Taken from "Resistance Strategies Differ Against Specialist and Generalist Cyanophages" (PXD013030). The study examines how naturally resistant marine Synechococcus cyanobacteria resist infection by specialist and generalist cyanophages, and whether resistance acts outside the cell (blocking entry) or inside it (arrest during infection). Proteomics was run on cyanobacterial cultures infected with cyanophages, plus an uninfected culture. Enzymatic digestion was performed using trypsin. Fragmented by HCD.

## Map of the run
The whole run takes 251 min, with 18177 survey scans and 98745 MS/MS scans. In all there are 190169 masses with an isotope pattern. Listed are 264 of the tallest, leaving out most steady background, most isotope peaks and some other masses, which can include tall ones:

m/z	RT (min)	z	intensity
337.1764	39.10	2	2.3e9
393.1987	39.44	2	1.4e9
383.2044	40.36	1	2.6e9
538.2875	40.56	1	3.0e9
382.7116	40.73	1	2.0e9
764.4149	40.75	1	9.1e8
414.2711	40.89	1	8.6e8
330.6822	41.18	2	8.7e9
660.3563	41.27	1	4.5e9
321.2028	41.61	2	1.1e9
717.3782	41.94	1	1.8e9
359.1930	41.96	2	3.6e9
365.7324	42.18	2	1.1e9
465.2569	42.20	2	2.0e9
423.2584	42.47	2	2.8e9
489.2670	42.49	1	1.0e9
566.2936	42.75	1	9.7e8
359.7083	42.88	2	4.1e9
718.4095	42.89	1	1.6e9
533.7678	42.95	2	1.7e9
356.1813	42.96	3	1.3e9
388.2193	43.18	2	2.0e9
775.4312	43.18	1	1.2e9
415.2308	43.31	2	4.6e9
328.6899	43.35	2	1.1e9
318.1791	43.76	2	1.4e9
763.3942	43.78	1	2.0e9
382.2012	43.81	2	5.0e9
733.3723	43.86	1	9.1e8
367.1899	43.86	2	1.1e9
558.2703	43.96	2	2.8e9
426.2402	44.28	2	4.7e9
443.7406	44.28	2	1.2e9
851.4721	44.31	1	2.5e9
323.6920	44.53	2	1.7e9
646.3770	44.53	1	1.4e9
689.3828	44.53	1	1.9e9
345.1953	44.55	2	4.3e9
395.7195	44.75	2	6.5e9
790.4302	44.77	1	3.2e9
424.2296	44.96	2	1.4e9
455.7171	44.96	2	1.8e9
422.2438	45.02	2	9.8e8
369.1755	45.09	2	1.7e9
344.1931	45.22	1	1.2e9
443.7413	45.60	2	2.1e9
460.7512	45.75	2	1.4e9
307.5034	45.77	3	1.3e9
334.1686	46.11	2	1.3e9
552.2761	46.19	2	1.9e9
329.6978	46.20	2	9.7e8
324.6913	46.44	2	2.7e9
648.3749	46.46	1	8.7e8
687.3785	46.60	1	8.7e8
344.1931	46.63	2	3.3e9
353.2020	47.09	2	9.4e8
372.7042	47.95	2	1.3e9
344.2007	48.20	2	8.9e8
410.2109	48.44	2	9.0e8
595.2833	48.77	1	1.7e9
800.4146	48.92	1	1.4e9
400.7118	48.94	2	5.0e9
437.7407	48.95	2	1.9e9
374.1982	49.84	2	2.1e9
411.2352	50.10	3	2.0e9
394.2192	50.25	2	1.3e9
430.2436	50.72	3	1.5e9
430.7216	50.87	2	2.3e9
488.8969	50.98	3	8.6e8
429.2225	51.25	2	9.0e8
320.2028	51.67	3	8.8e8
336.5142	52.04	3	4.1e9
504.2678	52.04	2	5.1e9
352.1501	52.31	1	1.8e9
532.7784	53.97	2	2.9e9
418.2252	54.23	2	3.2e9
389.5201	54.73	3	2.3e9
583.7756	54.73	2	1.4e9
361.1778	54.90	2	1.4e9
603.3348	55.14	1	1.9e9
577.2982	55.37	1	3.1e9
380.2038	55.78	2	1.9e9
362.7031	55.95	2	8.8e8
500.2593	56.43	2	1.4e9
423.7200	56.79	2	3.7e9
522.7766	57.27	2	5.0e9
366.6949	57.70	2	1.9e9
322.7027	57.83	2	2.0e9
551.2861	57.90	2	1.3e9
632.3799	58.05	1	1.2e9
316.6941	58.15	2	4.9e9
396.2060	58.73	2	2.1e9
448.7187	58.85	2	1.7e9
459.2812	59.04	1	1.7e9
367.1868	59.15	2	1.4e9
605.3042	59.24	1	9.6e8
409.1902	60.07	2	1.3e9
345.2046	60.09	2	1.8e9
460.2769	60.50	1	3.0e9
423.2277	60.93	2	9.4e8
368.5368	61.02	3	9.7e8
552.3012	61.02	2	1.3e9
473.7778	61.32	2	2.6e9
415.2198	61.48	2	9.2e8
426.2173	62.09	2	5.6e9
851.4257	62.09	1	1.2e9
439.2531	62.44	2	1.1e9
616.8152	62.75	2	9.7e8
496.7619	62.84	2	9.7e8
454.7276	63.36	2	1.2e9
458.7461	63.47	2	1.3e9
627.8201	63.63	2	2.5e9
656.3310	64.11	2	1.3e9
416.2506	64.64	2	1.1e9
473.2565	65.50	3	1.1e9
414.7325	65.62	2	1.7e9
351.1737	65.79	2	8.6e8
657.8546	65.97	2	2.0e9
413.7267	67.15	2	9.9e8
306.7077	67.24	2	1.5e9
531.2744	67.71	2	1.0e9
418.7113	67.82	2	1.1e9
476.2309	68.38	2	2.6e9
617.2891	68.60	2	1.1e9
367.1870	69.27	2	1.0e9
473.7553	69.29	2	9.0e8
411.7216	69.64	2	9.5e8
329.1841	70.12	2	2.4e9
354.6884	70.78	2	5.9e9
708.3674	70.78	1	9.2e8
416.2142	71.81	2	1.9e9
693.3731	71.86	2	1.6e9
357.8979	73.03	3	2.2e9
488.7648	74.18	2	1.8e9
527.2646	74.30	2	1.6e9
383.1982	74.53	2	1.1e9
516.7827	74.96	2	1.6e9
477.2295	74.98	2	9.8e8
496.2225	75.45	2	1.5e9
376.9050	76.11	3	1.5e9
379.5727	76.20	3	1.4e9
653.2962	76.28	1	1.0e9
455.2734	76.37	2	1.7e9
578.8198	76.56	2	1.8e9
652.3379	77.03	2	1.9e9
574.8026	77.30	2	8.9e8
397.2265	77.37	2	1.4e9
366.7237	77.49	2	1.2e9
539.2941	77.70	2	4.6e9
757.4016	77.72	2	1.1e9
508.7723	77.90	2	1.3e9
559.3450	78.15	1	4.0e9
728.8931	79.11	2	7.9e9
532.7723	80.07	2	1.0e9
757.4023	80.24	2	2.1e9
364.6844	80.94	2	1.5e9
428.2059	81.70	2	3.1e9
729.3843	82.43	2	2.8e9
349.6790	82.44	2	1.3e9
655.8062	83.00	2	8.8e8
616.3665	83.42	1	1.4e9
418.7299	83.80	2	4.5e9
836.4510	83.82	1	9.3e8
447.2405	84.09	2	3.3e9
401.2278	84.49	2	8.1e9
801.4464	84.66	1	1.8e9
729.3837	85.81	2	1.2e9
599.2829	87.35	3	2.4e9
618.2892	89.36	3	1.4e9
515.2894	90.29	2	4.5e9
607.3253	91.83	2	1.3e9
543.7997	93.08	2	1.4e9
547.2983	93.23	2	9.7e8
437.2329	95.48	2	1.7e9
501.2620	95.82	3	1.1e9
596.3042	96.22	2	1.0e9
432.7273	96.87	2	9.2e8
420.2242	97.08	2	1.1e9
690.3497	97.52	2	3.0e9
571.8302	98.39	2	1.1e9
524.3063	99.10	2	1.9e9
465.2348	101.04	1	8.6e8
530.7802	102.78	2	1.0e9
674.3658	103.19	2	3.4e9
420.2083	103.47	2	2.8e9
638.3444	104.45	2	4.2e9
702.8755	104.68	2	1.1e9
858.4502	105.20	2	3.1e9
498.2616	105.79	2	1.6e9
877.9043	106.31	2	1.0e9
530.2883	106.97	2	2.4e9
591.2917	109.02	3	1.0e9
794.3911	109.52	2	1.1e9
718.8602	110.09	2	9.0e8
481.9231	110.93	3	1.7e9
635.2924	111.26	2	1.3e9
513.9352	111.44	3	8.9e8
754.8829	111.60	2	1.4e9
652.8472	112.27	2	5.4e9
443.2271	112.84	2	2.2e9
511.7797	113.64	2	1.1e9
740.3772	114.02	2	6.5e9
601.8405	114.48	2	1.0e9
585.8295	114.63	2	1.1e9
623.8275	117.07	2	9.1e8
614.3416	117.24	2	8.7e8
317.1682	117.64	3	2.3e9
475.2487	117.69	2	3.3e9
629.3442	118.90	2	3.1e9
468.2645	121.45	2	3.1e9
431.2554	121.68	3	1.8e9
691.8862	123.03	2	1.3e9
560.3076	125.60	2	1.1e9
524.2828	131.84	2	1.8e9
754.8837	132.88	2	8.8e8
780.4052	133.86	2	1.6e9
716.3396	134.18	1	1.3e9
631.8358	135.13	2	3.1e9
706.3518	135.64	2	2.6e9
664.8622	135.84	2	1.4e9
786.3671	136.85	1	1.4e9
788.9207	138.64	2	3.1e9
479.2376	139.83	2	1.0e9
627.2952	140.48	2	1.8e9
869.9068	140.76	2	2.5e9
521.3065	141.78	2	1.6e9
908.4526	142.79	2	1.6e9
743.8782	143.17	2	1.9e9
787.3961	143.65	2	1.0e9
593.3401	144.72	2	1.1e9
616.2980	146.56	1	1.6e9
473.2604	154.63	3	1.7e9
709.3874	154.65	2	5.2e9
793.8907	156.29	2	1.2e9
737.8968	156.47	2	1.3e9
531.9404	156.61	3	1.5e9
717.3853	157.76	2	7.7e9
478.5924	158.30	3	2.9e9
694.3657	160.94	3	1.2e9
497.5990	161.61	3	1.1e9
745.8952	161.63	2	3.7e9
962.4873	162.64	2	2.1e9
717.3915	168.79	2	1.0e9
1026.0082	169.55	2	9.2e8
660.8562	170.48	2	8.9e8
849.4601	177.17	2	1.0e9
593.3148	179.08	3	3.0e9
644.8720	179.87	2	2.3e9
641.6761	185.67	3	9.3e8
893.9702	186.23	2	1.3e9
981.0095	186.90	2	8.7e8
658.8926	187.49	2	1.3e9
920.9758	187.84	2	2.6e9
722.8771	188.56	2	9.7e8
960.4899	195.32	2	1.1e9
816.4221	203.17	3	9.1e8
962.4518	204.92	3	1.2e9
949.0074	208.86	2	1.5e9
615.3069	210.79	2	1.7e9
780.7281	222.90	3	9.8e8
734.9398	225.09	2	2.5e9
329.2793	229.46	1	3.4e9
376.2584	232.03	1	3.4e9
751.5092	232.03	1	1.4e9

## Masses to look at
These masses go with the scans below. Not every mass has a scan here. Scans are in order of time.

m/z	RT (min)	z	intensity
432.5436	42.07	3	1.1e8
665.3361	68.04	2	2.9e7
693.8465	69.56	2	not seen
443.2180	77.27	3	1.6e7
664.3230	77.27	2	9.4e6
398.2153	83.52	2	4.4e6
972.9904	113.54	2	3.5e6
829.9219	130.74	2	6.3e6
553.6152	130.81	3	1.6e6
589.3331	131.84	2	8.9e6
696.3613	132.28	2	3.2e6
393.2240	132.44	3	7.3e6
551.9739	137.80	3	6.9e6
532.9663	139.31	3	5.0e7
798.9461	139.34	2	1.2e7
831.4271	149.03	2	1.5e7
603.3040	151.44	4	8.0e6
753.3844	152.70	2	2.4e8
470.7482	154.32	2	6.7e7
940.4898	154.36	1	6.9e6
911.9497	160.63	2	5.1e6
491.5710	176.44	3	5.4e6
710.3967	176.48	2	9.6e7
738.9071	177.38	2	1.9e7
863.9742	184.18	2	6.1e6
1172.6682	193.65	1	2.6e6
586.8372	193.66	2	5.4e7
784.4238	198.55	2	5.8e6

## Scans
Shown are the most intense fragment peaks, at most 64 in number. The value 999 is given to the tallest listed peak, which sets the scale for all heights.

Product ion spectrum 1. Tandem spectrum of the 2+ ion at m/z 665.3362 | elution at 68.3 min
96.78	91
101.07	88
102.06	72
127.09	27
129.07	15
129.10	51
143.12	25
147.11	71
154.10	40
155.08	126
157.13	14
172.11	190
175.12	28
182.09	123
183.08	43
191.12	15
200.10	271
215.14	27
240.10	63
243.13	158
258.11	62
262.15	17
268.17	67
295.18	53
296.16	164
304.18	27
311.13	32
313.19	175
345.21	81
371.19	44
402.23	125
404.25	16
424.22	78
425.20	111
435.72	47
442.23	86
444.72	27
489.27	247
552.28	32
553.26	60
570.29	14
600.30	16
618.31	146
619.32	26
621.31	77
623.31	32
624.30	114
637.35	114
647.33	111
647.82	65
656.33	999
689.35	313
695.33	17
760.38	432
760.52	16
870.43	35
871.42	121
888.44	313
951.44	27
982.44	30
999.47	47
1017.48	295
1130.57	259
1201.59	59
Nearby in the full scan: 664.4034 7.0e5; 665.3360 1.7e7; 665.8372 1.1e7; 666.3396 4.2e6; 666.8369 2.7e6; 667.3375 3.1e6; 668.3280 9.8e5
Interpreted peaks: 101.07 a1, 102.06 immonium E, 127.09 int. GP-CO, 129.10 y1-H2O, 147.11 y1, 155.08 int. GP, 172.11 a2, 182.09 b2-H2O, 183.08 b2-NH3, 200.10 b2, 215.14 int. LE-CO, 240.10 int. EQ-H2O, 243.13 int. LE, 258.11 int. EQ, 295.18 b3-H2O, 296.16 b3-NH3, 313.19 b3, 345.21 y3, 371.19 int. LEQ, 402.23 y4, 424.22 b4-H2O, 425.20 b4-NH3, 435.72 y9-H2O²⁺, 442.23 b4, 444.72 y9²⁺, 489.27 y5, 552.28 b5-H2O, 553.26 b5-NH3, 570.29 b5, 600.30 y6-H2O, 618.31 y6, 624.30 b6-NH3, 656.33 precursor-H2O²⁺, 689.35 y7, 695.33 b7-NH3, 760.38 y8, 870.43 y9-H2O, 871.42 y9-NH3, 888.44 y9, 999.47 y10-H2O, 1017.48 y10, 1130.57 y11
Top hit: QALEQAAESGPTK
How sure: confident

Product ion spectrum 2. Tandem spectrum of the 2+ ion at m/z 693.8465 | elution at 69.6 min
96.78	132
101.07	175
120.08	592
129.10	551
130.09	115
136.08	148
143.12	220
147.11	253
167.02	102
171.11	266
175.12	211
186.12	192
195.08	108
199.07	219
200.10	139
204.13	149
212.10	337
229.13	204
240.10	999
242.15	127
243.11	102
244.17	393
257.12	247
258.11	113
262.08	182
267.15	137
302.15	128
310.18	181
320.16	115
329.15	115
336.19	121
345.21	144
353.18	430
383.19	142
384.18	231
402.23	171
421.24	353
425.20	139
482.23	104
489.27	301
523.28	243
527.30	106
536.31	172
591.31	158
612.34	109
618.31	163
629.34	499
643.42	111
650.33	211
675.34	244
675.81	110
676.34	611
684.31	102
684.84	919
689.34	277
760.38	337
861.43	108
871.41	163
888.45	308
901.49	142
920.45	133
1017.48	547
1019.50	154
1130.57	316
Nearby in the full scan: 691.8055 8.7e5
Interpreted peaks: none made
Top hit: not identified

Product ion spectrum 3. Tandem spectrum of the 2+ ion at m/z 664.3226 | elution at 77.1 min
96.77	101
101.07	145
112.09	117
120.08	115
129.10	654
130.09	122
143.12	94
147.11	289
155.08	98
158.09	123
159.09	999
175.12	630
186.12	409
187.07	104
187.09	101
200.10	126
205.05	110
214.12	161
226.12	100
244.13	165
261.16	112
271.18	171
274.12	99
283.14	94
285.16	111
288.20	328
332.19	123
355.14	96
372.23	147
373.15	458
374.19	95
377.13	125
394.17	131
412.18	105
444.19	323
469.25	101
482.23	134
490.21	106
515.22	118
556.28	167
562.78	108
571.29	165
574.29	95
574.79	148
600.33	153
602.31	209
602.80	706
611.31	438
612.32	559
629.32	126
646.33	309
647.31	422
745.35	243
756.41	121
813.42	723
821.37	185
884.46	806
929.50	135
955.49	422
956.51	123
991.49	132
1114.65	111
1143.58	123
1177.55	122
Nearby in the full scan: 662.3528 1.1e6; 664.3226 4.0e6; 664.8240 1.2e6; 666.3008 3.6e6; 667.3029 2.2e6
Interpreted peaks: 101.07 immonium Q, 129.10 y1-H2O, 130.09 y1-NH3, 147.11 y1, 159.09 immonium W, 187.07 b2, 200.10 int. AAG, 332.19 y3, 355.14 b3-H2O, 373.15 b3, 444.19 b4, 469.25 y4, 515.22 b5, 556.28 y5, 562.78 y11-NH3²⁺, 571.29 y11²⁺, 756.41 y7, 813.42 y8, 884.46 y9, 955.49 y10
Top hit: ADWAAGSLSHGQK
How sure: confident

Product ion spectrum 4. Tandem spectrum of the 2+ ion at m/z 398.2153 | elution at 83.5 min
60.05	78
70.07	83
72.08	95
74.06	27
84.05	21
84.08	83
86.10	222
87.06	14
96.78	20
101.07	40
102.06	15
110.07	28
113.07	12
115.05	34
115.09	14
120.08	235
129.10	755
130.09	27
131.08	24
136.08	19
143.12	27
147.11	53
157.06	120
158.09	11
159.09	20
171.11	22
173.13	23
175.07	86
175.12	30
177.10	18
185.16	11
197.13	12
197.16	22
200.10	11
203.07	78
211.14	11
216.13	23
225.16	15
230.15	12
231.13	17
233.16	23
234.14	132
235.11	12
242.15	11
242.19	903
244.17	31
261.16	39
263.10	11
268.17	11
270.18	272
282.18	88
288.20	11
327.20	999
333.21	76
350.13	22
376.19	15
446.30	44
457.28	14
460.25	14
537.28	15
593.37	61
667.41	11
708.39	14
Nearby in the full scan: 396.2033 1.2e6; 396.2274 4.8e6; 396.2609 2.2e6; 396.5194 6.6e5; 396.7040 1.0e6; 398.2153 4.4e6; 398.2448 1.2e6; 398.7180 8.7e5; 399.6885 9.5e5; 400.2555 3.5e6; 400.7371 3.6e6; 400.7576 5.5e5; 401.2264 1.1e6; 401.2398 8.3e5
Interpreted peaks: 60.05 a1, 72.08 immonium V, 84.08 immonium K-NH3, 86.10 immonium L/I, 120.08 immonium F, 129.10 y1-H2O, 130.09 y1-NH3, 147.11 y1, 175.07 a2, 203.07 b2, 216.13 y2-H2O, 234.14 y2, 333.21 y3, 350.13 b3, 376.19 int. DFL, 446.30 y4, 593.37 y5, 708.39 y6
Top hit: SDFLVSK
How sure: fairly confident

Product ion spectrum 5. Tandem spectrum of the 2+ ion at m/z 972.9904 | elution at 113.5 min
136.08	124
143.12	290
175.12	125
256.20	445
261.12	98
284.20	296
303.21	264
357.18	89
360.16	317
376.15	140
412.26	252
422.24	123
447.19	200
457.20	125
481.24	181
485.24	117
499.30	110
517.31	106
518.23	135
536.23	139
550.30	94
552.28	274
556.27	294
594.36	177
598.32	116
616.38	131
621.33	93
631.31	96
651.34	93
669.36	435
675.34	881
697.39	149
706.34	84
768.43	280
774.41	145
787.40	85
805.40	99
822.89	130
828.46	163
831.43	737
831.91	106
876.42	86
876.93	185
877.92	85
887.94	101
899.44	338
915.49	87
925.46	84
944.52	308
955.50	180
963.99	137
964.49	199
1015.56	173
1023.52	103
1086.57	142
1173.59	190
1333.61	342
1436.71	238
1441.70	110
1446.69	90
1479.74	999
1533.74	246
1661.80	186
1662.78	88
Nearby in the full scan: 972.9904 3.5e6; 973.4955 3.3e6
Interpreted peaks: 143.12 a1, 256.20 a2, 284.20 b2, 303.21 y2, 412.26 b3, 499.30 y4-H2O, 517.31 y4, 594.36 b5-H2O, 616.38 y5, 822.89 y15-NH3²⁺, 828.46 y7, 887.94 y16²⁺, 899.44 b8-NH3, 915.49 y8, 963.99 precursor-H2O²⁺, 964.49 precursor-NH3²⁺, 1086.57 y10, 1173.59 y11, 1333.61 y12, 1446.69 y13, 1533.74 y14, 1661.80 y15
Top hit: [+57.0215]-LLQSLC[+57.0215]SGNSPDVVDRK
How sure: fairly confident

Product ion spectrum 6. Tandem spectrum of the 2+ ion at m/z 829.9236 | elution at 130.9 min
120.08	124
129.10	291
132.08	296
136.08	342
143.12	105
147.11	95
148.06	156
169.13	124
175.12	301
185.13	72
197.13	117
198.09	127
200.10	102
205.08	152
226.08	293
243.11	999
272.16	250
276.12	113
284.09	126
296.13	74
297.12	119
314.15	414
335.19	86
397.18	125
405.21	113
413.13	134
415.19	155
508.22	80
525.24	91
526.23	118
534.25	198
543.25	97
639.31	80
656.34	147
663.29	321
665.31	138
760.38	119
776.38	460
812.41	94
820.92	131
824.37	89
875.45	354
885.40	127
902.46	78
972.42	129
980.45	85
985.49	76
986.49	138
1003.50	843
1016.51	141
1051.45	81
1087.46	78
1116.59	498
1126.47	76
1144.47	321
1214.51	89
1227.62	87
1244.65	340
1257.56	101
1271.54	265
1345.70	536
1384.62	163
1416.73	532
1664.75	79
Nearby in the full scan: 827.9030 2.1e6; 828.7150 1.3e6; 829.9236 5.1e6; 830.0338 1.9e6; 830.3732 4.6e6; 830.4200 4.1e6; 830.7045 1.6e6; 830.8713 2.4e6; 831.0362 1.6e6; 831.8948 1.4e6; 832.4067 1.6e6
Interpreted peaks: 175.12 y1, 200.10 int. QA, 226.08 b2-NH3, 243.11 b2, 296.13 b3-H2O, 297.12 b3-NH3, 314.15 b3, 397.18 b4-H2O, 405.21 y3, 415.19 b4, 525.24 b5-H2O, 526.23 b5-NH3, 534.25 y4, 543.25 b5, 639.31 b6-NH3, 656.34 b6, 663.29 y5, 776.38 y6, 820.92 precursor-H2O²⁺, 875.45 y7, 985.49 y8-H2O, 986.49 y8-NH3, 1003.50 y8, 1116.59 y9, 1227.62 y10-NH3, 1244.65 y10, 1345.70 y11, 1416.73 y12
Top hit: NQATQIQVLEETER
How sure: confident

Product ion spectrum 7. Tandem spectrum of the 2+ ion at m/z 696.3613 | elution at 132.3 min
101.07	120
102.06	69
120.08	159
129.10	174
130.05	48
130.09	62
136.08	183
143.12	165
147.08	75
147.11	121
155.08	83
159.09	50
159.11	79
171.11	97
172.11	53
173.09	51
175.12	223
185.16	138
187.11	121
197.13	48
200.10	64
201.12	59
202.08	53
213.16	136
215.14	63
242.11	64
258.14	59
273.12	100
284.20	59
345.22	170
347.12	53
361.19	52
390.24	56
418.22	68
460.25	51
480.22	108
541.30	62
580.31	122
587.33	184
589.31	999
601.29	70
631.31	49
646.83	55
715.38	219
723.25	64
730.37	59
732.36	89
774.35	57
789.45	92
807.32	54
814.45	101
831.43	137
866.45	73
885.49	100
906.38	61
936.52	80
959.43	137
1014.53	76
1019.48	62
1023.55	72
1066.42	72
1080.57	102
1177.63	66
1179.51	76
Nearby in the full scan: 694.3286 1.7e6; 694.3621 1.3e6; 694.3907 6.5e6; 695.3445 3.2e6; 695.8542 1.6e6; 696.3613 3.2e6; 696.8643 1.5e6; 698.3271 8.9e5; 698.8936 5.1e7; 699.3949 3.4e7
Interpreted peaks: 120.08 immonium F, 129.10 y1-H2O, 130.09 y1-NH3, 147.11 y1, 187.11 a2, 201.12 y2-NH3, 242.11 int. PGS, 390.24 y4, 460.25 y9-NH3²⁺, 580.31 y12-H2O²⁺, 589.31 y12²⁺, 646.83 y13²⁺, 789.45 y8, 936.52 y9, 1023.55 y10, 1080.57 y11, 1177.63 y12
Top hit: VDPGSFSNVVATAK
How sure: confident

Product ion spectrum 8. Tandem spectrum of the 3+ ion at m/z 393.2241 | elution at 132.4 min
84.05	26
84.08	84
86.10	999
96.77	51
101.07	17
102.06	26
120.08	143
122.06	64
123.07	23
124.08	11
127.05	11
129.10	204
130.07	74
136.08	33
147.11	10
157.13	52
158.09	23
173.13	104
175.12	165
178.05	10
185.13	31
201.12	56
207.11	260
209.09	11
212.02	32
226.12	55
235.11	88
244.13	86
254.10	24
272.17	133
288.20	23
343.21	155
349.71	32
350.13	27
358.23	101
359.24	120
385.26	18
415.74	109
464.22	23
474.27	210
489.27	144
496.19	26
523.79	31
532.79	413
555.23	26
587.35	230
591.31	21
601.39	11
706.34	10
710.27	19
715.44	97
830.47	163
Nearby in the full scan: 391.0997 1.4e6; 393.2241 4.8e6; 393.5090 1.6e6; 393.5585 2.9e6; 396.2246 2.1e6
Interpreted peaks: 84.08 immonium K-NH3, 86.10 immonium L/I, 120.08 immonium F, 157.13 int. AI-CO, 158.09 y1-NH3, 173.13 a2, 175.12 y1, 185.13 int. AI, 201.12 b2, 207.11 int. SF-CO, 235.11 int. SF, 244.13 int. DK, 288.20 y2, 349.71 y6-NH3²⁺, 350.13 int. SFD, 358.23 y6²⁺, 359.24 y3, 415.74 y7²⁺, 474.27 y4, 489.27 y8²⁺, 523.79 y9-H2O²⁺, 532.79 y9²⁺, 587.35 y5, 591.31 b5, 715.44 y6, 830.47 y7
Top hit: ISFDKIDAIR
How sure: confident

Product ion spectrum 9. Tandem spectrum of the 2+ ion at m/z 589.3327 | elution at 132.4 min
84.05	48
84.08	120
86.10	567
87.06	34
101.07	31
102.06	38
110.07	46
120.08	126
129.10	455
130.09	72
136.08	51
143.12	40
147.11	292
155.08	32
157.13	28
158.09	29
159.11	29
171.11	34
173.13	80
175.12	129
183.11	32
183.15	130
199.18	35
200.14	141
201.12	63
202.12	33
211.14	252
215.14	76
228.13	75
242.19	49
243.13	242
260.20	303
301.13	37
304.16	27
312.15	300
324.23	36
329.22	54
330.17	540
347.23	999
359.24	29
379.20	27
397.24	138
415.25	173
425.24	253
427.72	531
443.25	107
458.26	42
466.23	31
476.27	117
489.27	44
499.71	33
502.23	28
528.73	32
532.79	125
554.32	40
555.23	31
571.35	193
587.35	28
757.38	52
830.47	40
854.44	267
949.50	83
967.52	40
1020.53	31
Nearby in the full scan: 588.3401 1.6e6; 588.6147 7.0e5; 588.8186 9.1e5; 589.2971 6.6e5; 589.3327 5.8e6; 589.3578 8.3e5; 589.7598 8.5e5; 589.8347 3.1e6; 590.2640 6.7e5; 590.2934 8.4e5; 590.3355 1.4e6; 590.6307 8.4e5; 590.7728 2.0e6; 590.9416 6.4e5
Same neutral mass as scan 8, in a different charge state and at about the same time. The peaks in common include scan 8's b2, y1, y3, y5, y7, y8²⁺ and y9²⁺.
Interpreted peaks: 84.08 immonium K-NH3, 86.10 immonium L/I, 120.08 immonium F, 158.09 y1-NH3, 173.13 a2, 175.12 y1, 183.11 b2-H2O, 201.12 b2, 359.24 y3, 489.27 y8²⁺, 532.79 y9²⁺, 587.35 y5, 830.47 y7
Top hit: ISFDKIDAIR
How sure: fairly confident

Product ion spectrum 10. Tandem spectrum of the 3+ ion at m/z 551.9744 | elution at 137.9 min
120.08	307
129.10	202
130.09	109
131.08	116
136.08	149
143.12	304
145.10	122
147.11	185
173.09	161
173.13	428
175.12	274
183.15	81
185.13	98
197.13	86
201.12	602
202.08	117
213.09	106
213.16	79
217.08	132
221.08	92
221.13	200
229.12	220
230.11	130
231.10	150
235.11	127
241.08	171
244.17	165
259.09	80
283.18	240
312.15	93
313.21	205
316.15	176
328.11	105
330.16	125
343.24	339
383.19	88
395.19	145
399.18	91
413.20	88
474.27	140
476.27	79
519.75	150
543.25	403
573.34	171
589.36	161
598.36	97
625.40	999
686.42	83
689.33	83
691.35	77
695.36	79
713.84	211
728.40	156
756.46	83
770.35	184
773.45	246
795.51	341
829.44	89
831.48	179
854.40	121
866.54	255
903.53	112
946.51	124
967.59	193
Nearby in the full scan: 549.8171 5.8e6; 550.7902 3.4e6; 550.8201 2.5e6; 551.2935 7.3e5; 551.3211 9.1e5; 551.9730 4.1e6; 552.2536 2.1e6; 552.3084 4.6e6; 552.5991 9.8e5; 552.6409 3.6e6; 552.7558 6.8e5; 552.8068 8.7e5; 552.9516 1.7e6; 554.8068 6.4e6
Interpreted peaks: 129.10 y1-H2O, 130.09 y1-NH3, 147.11 y1, 230.11 int. TAG, 231.10 a2, 241.08 b2-H2O, 259.09 b2, 312.15 int. ESI-H2O, 313.21 y5²⁺, 316.15 int. SID, 328.11 b3-H2O, 330.16 int. ESI, 343.24 y3, 598.36 y11²⁺, 625.40 y5, 795.51 y7, 866.54 y8, 967.59 y9
Top hit: EESIDLTAGIPK[+57.0215]PVK
How sure: leaning

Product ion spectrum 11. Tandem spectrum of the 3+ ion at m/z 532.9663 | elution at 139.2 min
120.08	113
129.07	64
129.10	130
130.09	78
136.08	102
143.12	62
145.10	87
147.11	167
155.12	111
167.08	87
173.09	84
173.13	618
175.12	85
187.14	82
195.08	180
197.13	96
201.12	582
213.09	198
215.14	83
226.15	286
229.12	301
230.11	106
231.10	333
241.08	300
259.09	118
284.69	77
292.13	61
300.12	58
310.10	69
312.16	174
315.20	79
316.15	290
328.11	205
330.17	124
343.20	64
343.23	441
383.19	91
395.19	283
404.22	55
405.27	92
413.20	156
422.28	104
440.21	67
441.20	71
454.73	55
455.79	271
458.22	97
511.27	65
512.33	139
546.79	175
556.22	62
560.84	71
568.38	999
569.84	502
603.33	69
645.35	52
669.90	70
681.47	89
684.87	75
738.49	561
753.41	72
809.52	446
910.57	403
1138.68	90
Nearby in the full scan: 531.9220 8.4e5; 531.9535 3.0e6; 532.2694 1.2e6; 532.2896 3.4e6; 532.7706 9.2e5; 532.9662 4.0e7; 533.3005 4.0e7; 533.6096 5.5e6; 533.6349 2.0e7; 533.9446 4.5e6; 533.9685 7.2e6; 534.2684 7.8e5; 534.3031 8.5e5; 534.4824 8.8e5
Interpreted peaks: 129.07 int. AG, 129.10 y1-H2O, 130.09 y1-NH3, 145.10 int. TA-CO, 147.11 y1, 173.09 int. TA, 173.13 int. SI-CO, 187.14 int. LT-CO, 197.13 int. PV, 201.12 int. SI, 215.14 int. LT, 226.15 int. PK, 229.12 int. ID, 230.11 int. TAG, 231.10 a2, 241.08 b2-H2O, 259.09 b2, 284.69 y5²⁺, 312.16 int. ESI-H2O, 316.15 int. SID, 328.11 b3-H2O, 330.17 int. ESI, 343.20 int. LTAG, 343.23 y3, 405.27 y8²⁺, 422.28 int. PKPV, 441.20 b4-H2O, 455.79 y9²⁺, 512.33 y10²⁺, 556.22 b5-H2O, 560.84 y11-H2O²⁺, 568.38 y5, 569.84 y11²⁺, 669.90 y13²⁺, 681.47 y6, 738.49 y7, 809.52 y8, 910.57 y9, 1138.68 y11
Top hit: EESIDLTAGIPKPVK
How sure: confident

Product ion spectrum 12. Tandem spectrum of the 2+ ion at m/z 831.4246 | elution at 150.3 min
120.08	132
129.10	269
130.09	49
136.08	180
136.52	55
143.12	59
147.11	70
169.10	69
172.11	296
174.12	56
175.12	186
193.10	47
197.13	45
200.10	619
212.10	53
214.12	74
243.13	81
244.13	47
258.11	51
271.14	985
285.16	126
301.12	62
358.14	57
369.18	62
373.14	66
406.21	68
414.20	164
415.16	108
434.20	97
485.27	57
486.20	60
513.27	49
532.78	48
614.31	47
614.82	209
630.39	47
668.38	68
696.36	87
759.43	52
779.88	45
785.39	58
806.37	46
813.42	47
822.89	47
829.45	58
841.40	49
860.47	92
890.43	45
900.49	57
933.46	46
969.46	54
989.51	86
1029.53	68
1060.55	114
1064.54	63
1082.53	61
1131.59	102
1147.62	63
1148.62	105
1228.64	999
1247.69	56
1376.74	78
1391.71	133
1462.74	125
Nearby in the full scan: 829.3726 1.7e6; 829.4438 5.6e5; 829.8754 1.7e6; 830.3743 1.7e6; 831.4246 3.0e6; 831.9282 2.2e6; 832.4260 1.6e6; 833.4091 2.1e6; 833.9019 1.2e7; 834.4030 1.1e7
Interpreted peaks: 129.10 y1-H2O, 130.09 y1-NH3, 136.08 immonium Y, 147.11 y1, 169.10 int. PA, 172.11 a2, 200.10 b2, 243.13 int. EL, 258.11 int. EQ, 271.14 b3, 369.18 int. PAAE, 406.21 a4, 434.20 b4, 614.82 y11²⁺, 630.39 y5, 759.43 y6, 860.47 y7, 989.51 y8, 1060.55 y9, 1131.59 y10, 1228.64 y11, 1391.71 y12, 1462.74 y13
Top hit: [+57.0215]-AAAYPAAETELEQLK
How sure: leaning

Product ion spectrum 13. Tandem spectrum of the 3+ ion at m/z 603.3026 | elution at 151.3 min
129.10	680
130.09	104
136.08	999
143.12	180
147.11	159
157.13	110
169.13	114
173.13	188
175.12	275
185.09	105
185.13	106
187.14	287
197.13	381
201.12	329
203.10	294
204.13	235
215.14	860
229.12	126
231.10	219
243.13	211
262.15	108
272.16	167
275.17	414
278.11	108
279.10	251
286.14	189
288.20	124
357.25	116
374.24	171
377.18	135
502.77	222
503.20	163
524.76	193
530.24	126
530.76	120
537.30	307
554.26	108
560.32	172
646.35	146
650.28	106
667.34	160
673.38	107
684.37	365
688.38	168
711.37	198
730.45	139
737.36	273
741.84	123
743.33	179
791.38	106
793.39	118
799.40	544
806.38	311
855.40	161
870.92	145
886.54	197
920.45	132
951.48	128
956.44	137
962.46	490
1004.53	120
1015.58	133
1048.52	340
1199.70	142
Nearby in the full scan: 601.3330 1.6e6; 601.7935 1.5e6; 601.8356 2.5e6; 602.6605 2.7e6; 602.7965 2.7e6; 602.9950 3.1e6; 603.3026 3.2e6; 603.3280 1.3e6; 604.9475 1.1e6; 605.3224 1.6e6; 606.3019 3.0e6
Interpreted peaks: 136.08 immonium Y, 175.12 y1, 554.26 y4, 667.34 y5, 737.36 b6, 855.40 y7, 956.44 y8
Top hit: RPEPQELTGMLDTYR picked at isotope +2
How sure: fairly confident

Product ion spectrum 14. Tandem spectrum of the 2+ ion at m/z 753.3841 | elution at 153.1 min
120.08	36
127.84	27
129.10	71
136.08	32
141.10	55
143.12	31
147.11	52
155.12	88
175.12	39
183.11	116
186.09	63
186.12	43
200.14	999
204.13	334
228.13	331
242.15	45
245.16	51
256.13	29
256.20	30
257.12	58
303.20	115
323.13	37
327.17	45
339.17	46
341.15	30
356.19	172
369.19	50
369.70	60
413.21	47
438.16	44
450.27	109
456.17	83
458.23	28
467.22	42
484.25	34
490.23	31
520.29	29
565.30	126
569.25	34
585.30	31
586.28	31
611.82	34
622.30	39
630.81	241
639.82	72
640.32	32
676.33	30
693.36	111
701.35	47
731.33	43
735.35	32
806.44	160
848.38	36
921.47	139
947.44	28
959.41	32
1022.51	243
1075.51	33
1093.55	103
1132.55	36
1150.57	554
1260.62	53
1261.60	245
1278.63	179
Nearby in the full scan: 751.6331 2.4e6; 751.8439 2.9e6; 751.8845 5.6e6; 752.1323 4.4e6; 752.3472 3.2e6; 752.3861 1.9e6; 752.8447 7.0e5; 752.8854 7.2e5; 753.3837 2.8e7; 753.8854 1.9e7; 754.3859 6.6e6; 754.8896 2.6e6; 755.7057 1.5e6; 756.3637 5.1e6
Interpreted peaks: 120.08 immonium F, 129.10 y1-H2O, 147.11 y1, 186.09 int. QG, 186.12 y2-H2O, 200.14 a2, 204.13 y2, 228.13 b2, 242.15 int. IQ, 257.12 int. QGA, 303.20 y3, 339.17 b3-NH3, 356.19 b3, 413.21 b4, 450.27 y4, 458.23 int. TDLQ, 467.22 b5-NH3, 484.25 b5, 490.23 int. QDFV, 565.30 y5, 585.30 b6, 630.81 y12-H2O²⁺, 639.82 y12²⁺, 676.33 y6-NH3, 693.36 y6, 806.44 y7, 921.47 y8, 1022.51 y9, 1093.55 y10, 1150.57 y11, 1260.62 y12-H2O, 1261.60 y12-NH3, 1278.63 y12
Top hit: NIQGATDLQDFVGK
How sure: confident

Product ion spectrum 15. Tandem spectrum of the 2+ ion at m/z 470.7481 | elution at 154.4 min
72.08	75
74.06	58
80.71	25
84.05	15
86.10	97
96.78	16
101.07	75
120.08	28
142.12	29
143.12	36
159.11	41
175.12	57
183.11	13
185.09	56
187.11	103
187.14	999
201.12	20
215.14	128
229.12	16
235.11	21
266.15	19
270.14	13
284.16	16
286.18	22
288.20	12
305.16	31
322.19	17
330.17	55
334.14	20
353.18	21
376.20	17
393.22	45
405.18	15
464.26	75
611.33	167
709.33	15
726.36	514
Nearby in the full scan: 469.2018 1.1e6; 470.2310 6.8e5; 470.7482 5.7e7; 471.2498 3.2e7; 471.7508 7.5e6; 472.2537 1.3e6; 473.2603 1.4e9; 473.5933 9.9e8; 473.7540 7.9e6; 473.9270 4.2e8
Interpreted peaks: 74.06 a1, 86.10 immonium L/I, 120.08 immonium F, 175.12 y1, 187.14 a2, 201.12 int. ID-CO, 215.14 b2, 229.12 int. ID, 305.16 y2-NH3, 322.19 y2, 330.17 b3, 334.14 int. DFA, 376.20 y3-NH3, 393.22 y3, 405.18 int. DFAA, 464.26 y4, 611.33 y5, 709.33 y6-NH3, 726.36 y6
Top hit: TIDFAAFR
How sure: confident

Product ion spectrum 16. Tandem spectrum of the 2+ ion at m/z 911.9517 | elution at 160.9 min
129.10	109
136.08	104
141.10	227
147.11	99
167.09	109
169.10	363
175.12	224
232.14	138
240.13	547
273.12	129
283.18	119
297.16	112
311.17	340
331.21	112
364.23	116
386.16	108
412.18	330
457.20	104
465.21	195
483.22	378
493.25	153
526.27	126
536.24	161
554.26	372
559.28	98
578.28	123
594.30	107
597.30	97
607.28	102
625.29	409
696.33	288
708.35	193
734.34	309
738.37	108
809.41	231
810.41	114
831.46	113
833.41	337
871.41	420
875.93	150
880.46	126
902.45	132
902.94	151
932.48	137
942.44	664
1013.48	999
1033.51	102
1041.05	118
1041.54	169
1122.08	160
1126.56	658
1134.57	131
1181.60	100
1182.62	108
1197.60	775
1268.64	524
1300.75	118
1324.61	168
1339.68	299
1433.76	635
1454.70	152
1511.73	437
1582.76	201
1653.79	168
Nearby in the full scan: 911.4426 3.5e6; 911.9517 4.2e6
Interpreted peaks: none made
Top hit: no reliable match

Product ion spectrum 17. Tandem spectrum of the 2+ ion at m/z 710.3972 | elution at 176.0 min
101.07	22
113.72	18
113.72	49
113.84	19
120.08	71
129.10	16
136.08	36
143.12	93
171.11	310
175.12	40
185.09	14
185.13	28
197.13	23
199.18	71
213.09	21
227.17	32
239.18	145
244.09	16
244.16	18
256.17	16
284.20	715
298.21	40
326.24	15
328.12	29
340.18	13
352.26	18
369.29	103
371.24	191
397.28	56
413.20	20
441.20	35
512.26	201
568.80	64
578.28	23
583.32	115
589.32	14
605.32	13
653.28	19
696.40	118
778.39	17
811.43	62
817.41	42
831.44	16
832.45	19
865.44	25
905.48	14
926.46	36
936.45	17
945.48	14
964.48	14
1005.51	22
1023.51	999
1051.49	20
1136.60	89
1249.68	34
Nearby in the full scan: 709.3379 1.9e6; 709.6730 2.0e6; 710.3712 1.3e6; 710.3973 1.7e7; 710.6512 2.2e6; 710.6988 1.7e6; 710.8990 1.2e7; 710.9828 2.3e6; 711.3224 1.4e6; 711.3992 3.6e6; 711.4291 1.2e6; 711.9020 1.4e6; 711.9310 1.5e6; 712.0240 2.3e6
Interpreted peaks: 143.12 a2, 171.11 b2, 175.12 y1, 185.09 int. PD-CO, 185.13 int. AL, 197.13 int. PV, 199.18 int. LL-CO, 213.09 int. PD, 227.17 int. LL, 284.20 b3, 298.21 int. ALL, 328.12 int. PDD, 369.29 a4, 371.24 y3, 397.28 b4, 441.20 int. LPDD, 512.26 y9²⁺, 568.80 y10²⁺, 583.32 y5, 653.28 int. PDDLPD, 696.40 y6, 811.43 y7, 926.46 y8, 1005.51 y9-H2O, 1023.51 y9, 1136.60 y10, 1249.68 y11
Top hit: VALLPDDLPDPVR
How sure: confident

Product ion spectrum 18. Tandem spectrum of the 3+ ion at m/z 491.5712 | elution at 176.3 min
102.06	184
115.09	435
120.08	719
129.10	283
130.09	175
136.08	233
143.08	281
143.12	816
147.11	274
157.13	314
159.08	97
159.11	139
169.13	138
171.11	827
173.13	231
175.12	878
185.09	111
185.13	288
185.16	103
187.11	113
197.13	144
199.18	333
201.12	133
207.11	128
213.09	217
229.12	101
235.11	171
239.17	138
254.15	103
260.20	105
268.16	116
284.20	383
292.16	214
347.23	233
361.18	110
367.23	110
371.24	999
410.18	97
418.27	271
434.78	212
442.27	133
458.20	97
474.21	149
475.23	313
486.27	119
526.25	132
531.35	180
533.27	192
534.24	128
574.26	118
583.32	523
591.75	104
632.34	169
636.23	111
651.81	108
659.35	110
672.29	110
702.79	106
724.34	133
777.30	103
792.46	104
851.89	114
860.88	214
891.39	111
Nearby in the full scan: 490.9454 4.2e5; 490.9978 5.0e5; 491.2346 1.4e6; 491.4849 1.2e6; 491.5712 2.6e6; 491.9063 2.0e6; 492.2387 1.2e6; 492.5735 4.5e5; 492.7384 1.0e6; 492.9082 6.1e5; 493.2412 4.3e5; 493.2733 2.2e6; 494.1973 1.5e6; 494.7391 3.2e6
Against scan 17, this peptide measures about 52.91 Da heavier. The peaks in common include scan 17's b2, b3, y1, y3 and y5.
Interpreted peaks: 143.12 a2, 171.11 b2, 175.12 y1, 284.20 b3, 292.16 y5²⁺, 371.24 y3, 486.27 y4, 583.32 y5, 777.30 b7
Top hit: VALLPDDLPDPVR with an iron(III) ion in place of three protons (+52.911 Da); the site is not settled
How sure: fairly confident

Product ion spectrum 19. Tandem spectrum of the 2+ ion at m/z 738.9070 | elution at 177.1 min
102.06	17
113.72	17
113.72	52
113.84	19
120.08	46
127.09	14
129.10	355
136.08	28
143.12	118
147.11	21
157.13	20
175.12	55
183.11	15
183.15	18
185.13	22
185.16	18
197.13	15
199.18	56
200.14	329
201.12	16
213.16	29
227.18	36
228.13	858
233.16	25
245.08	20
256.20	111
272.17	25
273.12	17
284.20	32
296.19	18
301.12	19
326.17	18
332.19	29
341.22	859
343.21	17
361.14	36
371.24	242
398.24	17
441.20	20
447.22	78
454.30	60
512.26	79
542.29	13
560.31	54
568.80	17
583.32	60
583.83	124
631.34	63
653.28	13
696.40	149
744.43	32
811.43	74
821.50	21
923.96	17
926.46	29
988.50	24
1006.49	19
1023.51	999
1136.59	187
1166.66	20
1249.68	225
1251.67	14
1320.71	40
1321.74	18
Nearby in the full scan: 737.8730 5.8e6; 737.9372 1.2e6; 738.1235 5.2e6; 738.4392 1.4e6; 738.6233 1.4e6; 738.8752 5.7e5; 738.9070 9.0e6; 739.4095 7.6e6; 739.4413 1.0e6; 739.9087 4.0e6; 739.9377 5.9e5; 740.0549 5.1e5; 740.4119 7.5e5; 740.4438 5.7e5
Relative to scan 17, the neutral mass is about 57.02 Da heavier. The peaks in common include scan 17's y6, y7, y8, y9, y9²⁺, y10, y10²⁺ and y11. Shifted by that mass: scan 17's b2 to 228.13, b3 to 341.22, b4 to 454.30.
Interpreted peaks: 129.10 a1, 157.13 int. AL-CO, 175.12 y1, 185.13 int. AL, 197.13 int. PV, 199.18 int. LL-CO, 200.14 a2, 227.18 int. LL, 228.13 b2, 326.17 int. LPD, 341.22 b3, 371.24 y3, 441.20 int. LPDD, 454.30 b4, 512.26 y9²⁺, 568.80 y10²⁺, 583.32 y5, 653.28 int. PDDLPD, 696.40 y6, 811.43 y7, 926.46 y8, 1006.49 y9-NH3, 1023.51 y9, 1136.59 y10, 1249.68 y11, 1320.71 y12
Top hit: [+57.0215]-VALLPDDLPDPVR
How sure: fairly confident

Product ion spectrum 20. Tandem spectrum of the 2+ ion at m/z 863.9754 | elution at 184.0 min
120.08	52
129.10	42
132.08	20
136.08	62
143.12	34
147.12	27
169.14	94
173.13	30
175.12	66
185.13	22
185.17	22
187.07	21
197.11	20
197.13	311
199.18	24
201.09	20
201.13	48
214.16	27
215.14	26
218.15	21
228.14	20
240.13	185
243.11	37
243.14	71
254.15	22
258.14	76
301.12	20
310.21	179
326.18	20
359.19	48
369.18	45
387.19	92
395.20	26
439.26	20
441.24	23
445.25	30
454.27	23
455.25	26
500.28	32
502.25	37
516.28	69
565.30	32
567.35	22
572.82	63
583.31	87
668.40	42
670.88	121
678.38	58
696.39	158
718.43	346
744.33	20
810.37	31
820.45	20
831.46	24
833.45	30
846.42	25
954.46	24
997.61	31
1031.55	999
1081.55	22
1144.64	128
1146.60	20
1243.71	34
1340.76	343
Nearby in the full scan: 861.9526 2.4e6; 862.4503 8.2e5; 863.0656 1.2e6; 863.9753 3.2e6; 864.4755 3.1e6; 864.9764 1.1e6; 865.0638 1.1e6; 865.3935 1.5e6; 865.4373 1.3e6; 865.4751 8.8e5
Interpreted peaks: none made
Top hit: unassigned

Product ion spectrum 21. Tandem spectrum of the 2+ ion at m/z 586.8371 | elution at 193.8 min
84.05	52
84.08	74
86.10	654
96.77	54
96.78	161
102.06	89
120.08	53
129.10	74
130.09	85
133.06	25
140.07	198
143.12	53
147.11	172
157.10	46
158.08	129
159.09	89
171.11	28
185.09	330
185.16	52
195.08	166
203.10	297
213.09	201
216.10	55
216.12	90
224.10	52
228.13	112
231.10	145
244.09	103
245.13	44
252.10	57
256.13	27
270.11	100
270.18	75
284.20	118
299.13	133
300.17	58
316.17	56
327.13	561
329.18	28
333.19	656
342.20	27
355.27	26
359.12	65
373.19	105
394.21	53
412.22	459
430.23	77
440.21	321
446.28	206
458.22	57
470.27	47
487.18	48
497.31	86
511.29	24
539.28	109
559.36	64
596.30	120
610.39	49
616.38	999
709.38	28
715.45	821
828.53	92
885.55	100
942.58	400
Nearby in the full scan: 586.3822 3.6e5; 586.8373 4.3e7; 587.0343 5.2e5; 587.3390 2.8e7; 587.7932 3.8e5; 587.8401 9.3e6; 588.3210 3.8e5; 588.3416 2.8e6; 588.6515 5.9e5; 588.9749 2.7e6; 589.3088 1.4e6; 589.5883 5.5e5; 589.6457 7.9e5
Interpreted peaks: 84.05 immonium E-H2O, 84.08 immonium K-NH3, 86.10 immonium L/I, 102.06 a1, 129.10 y1-H2O, 130.09 y1-NH3, 143.12 int. GL-CO, 147.11 y1, 157.10 int. VG, 159.09 immonium W, 171.11 int. GL, 203.10 a2, 213.09 b2-H2O, 216.10 int. TGG, 228.13 int. GGL, 231.10 b2, 270.11 b3-H2O, 270.18 int. GLV, 284.20 int. GLI, 300.17 int. IW, 316.17 y2-NH3, 327.13 b4-H2O, 329.18 int. TGGL, 333.19 y2, 430.23 a5, 440.21 b5-H2O, 446.28 y3, 458.22 b5, 470.27 int. GLIW, 539.28 b6-H2O, 559.36 y4, 596.30 b7-H2O, 616.38 y5, 709.38 b8-H2O, 715.45 y6, 828.53 y7, 885.55 y8, 942.58 y9
Top hit: ETGGLVGLIWK
How sure: confident

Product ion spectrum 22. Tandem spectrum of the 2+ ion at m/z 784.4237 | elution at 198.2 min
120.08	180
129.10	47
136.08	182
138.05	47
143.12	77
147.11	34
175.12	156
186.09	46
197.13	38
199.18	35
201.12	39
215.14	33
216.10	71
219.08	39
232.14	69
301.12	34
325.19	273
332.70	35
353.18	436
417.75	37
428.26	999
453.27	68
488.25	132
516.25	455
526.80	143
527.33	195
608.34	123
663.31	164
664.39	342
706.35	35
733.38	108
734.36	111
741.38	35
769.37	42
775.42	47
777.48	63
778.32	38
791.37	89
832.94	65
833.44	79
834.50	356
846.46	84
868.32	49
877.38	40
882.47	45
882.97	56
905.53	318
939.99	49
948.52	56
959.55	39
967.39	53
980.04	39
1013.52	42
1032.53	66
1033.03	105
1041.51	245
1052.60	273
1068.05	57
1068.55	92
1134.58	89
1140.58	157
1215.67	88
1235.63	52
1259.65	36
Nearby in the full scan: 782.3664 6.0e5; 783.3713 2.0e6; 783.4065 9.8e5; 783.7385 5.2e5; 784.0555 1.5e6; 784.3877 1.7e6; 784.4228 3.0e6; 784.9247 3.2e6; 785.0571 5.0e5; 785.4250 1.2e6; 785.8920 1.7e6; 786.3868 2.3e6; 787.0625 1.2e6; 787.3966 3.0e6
Interpreted peaks: 120.08 immonium F, 136.08 immonium Y, 175.12 y1, 197.13 int. VP, 232.14 y2, 325.19 a4, 353.18 b4, 417.75 y8²⁺, 428.26 y4, 453.27 y9²⁺, 488.25 a5, 516.25 b5, 526.80 y10²⁺, 527.33 y5, 608.34 y11²⁺, 663.31 b6, 664.39 y6, 734.36 b7, 775.42 precursor-H2O²⁺, 777.48 y7, 791.37 b8, 834.50 y8, 905.53 y9, 1013.52 a10, 1041.51 b10, 1052.60 y10, 1140.58 b11, 1215.67 y11
Top hit: [-17.0265]-QAGLYFAGIHVPVGR
How sure: confident

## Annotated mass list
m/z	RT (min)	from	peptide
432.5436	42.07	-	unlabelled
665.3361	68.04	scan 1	QALEQAAESGPTK
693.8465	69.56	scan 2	unlabelled
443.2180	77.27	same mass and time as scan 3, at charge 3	ADWAAGSLSHGQK
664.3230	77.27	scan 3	ADWAAGSLSHGQK
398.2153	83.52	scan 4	SDFLVSK
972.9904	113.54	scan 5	[+57.0215]-LLQSLC[+57.0215]SGNSPDVVDRK
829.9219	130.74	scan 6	NQATQIQVLEETER
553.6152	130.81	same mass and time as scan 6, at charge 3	NQATQIQVLEETER
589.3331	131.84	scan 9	ISFDKIDAIR
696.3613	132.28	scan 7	VDPGSFSNVVATAK
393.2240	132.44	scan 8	ISFDKIDAIR
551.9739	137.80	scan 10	EESIDLTAGIPK[+57.0215]PVK (uncertain)
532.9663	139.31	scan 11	EESIDLTAGIPKPVK
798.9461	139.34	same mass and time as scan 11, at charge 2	EESIDLTAGIPKPVK
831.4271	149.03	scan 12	[+57.0215]-AAAYPAAETELEQLK (uncertain)
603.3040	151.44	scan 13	RPEPQELTGMLDTYR picked at isotope +2
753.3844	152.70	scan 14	NIQGATDLQDFVGK
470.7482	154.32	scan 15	TIDFAAFR
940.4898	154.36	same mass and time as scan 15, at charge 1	TIDFAAFR
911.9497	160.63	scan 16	unlabelled
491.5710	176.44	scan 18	VALLPDDLPDPVR and an iron(III) ion in place of three protons (+52.911 Da), position not fixed by the fragments
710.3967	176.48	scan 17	VALLPDDLPDPVR
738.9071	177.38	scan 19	[+57.0215]-VALLPDDLPDPVR
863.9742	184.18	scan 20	unlabelled
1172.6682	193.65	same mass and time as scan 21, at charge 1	ETGGLVGLIWK
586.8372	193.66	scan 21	ETGGLVGLIWK
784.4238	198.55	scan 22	[-17.0265]-QAGLYFAGIHVPVGR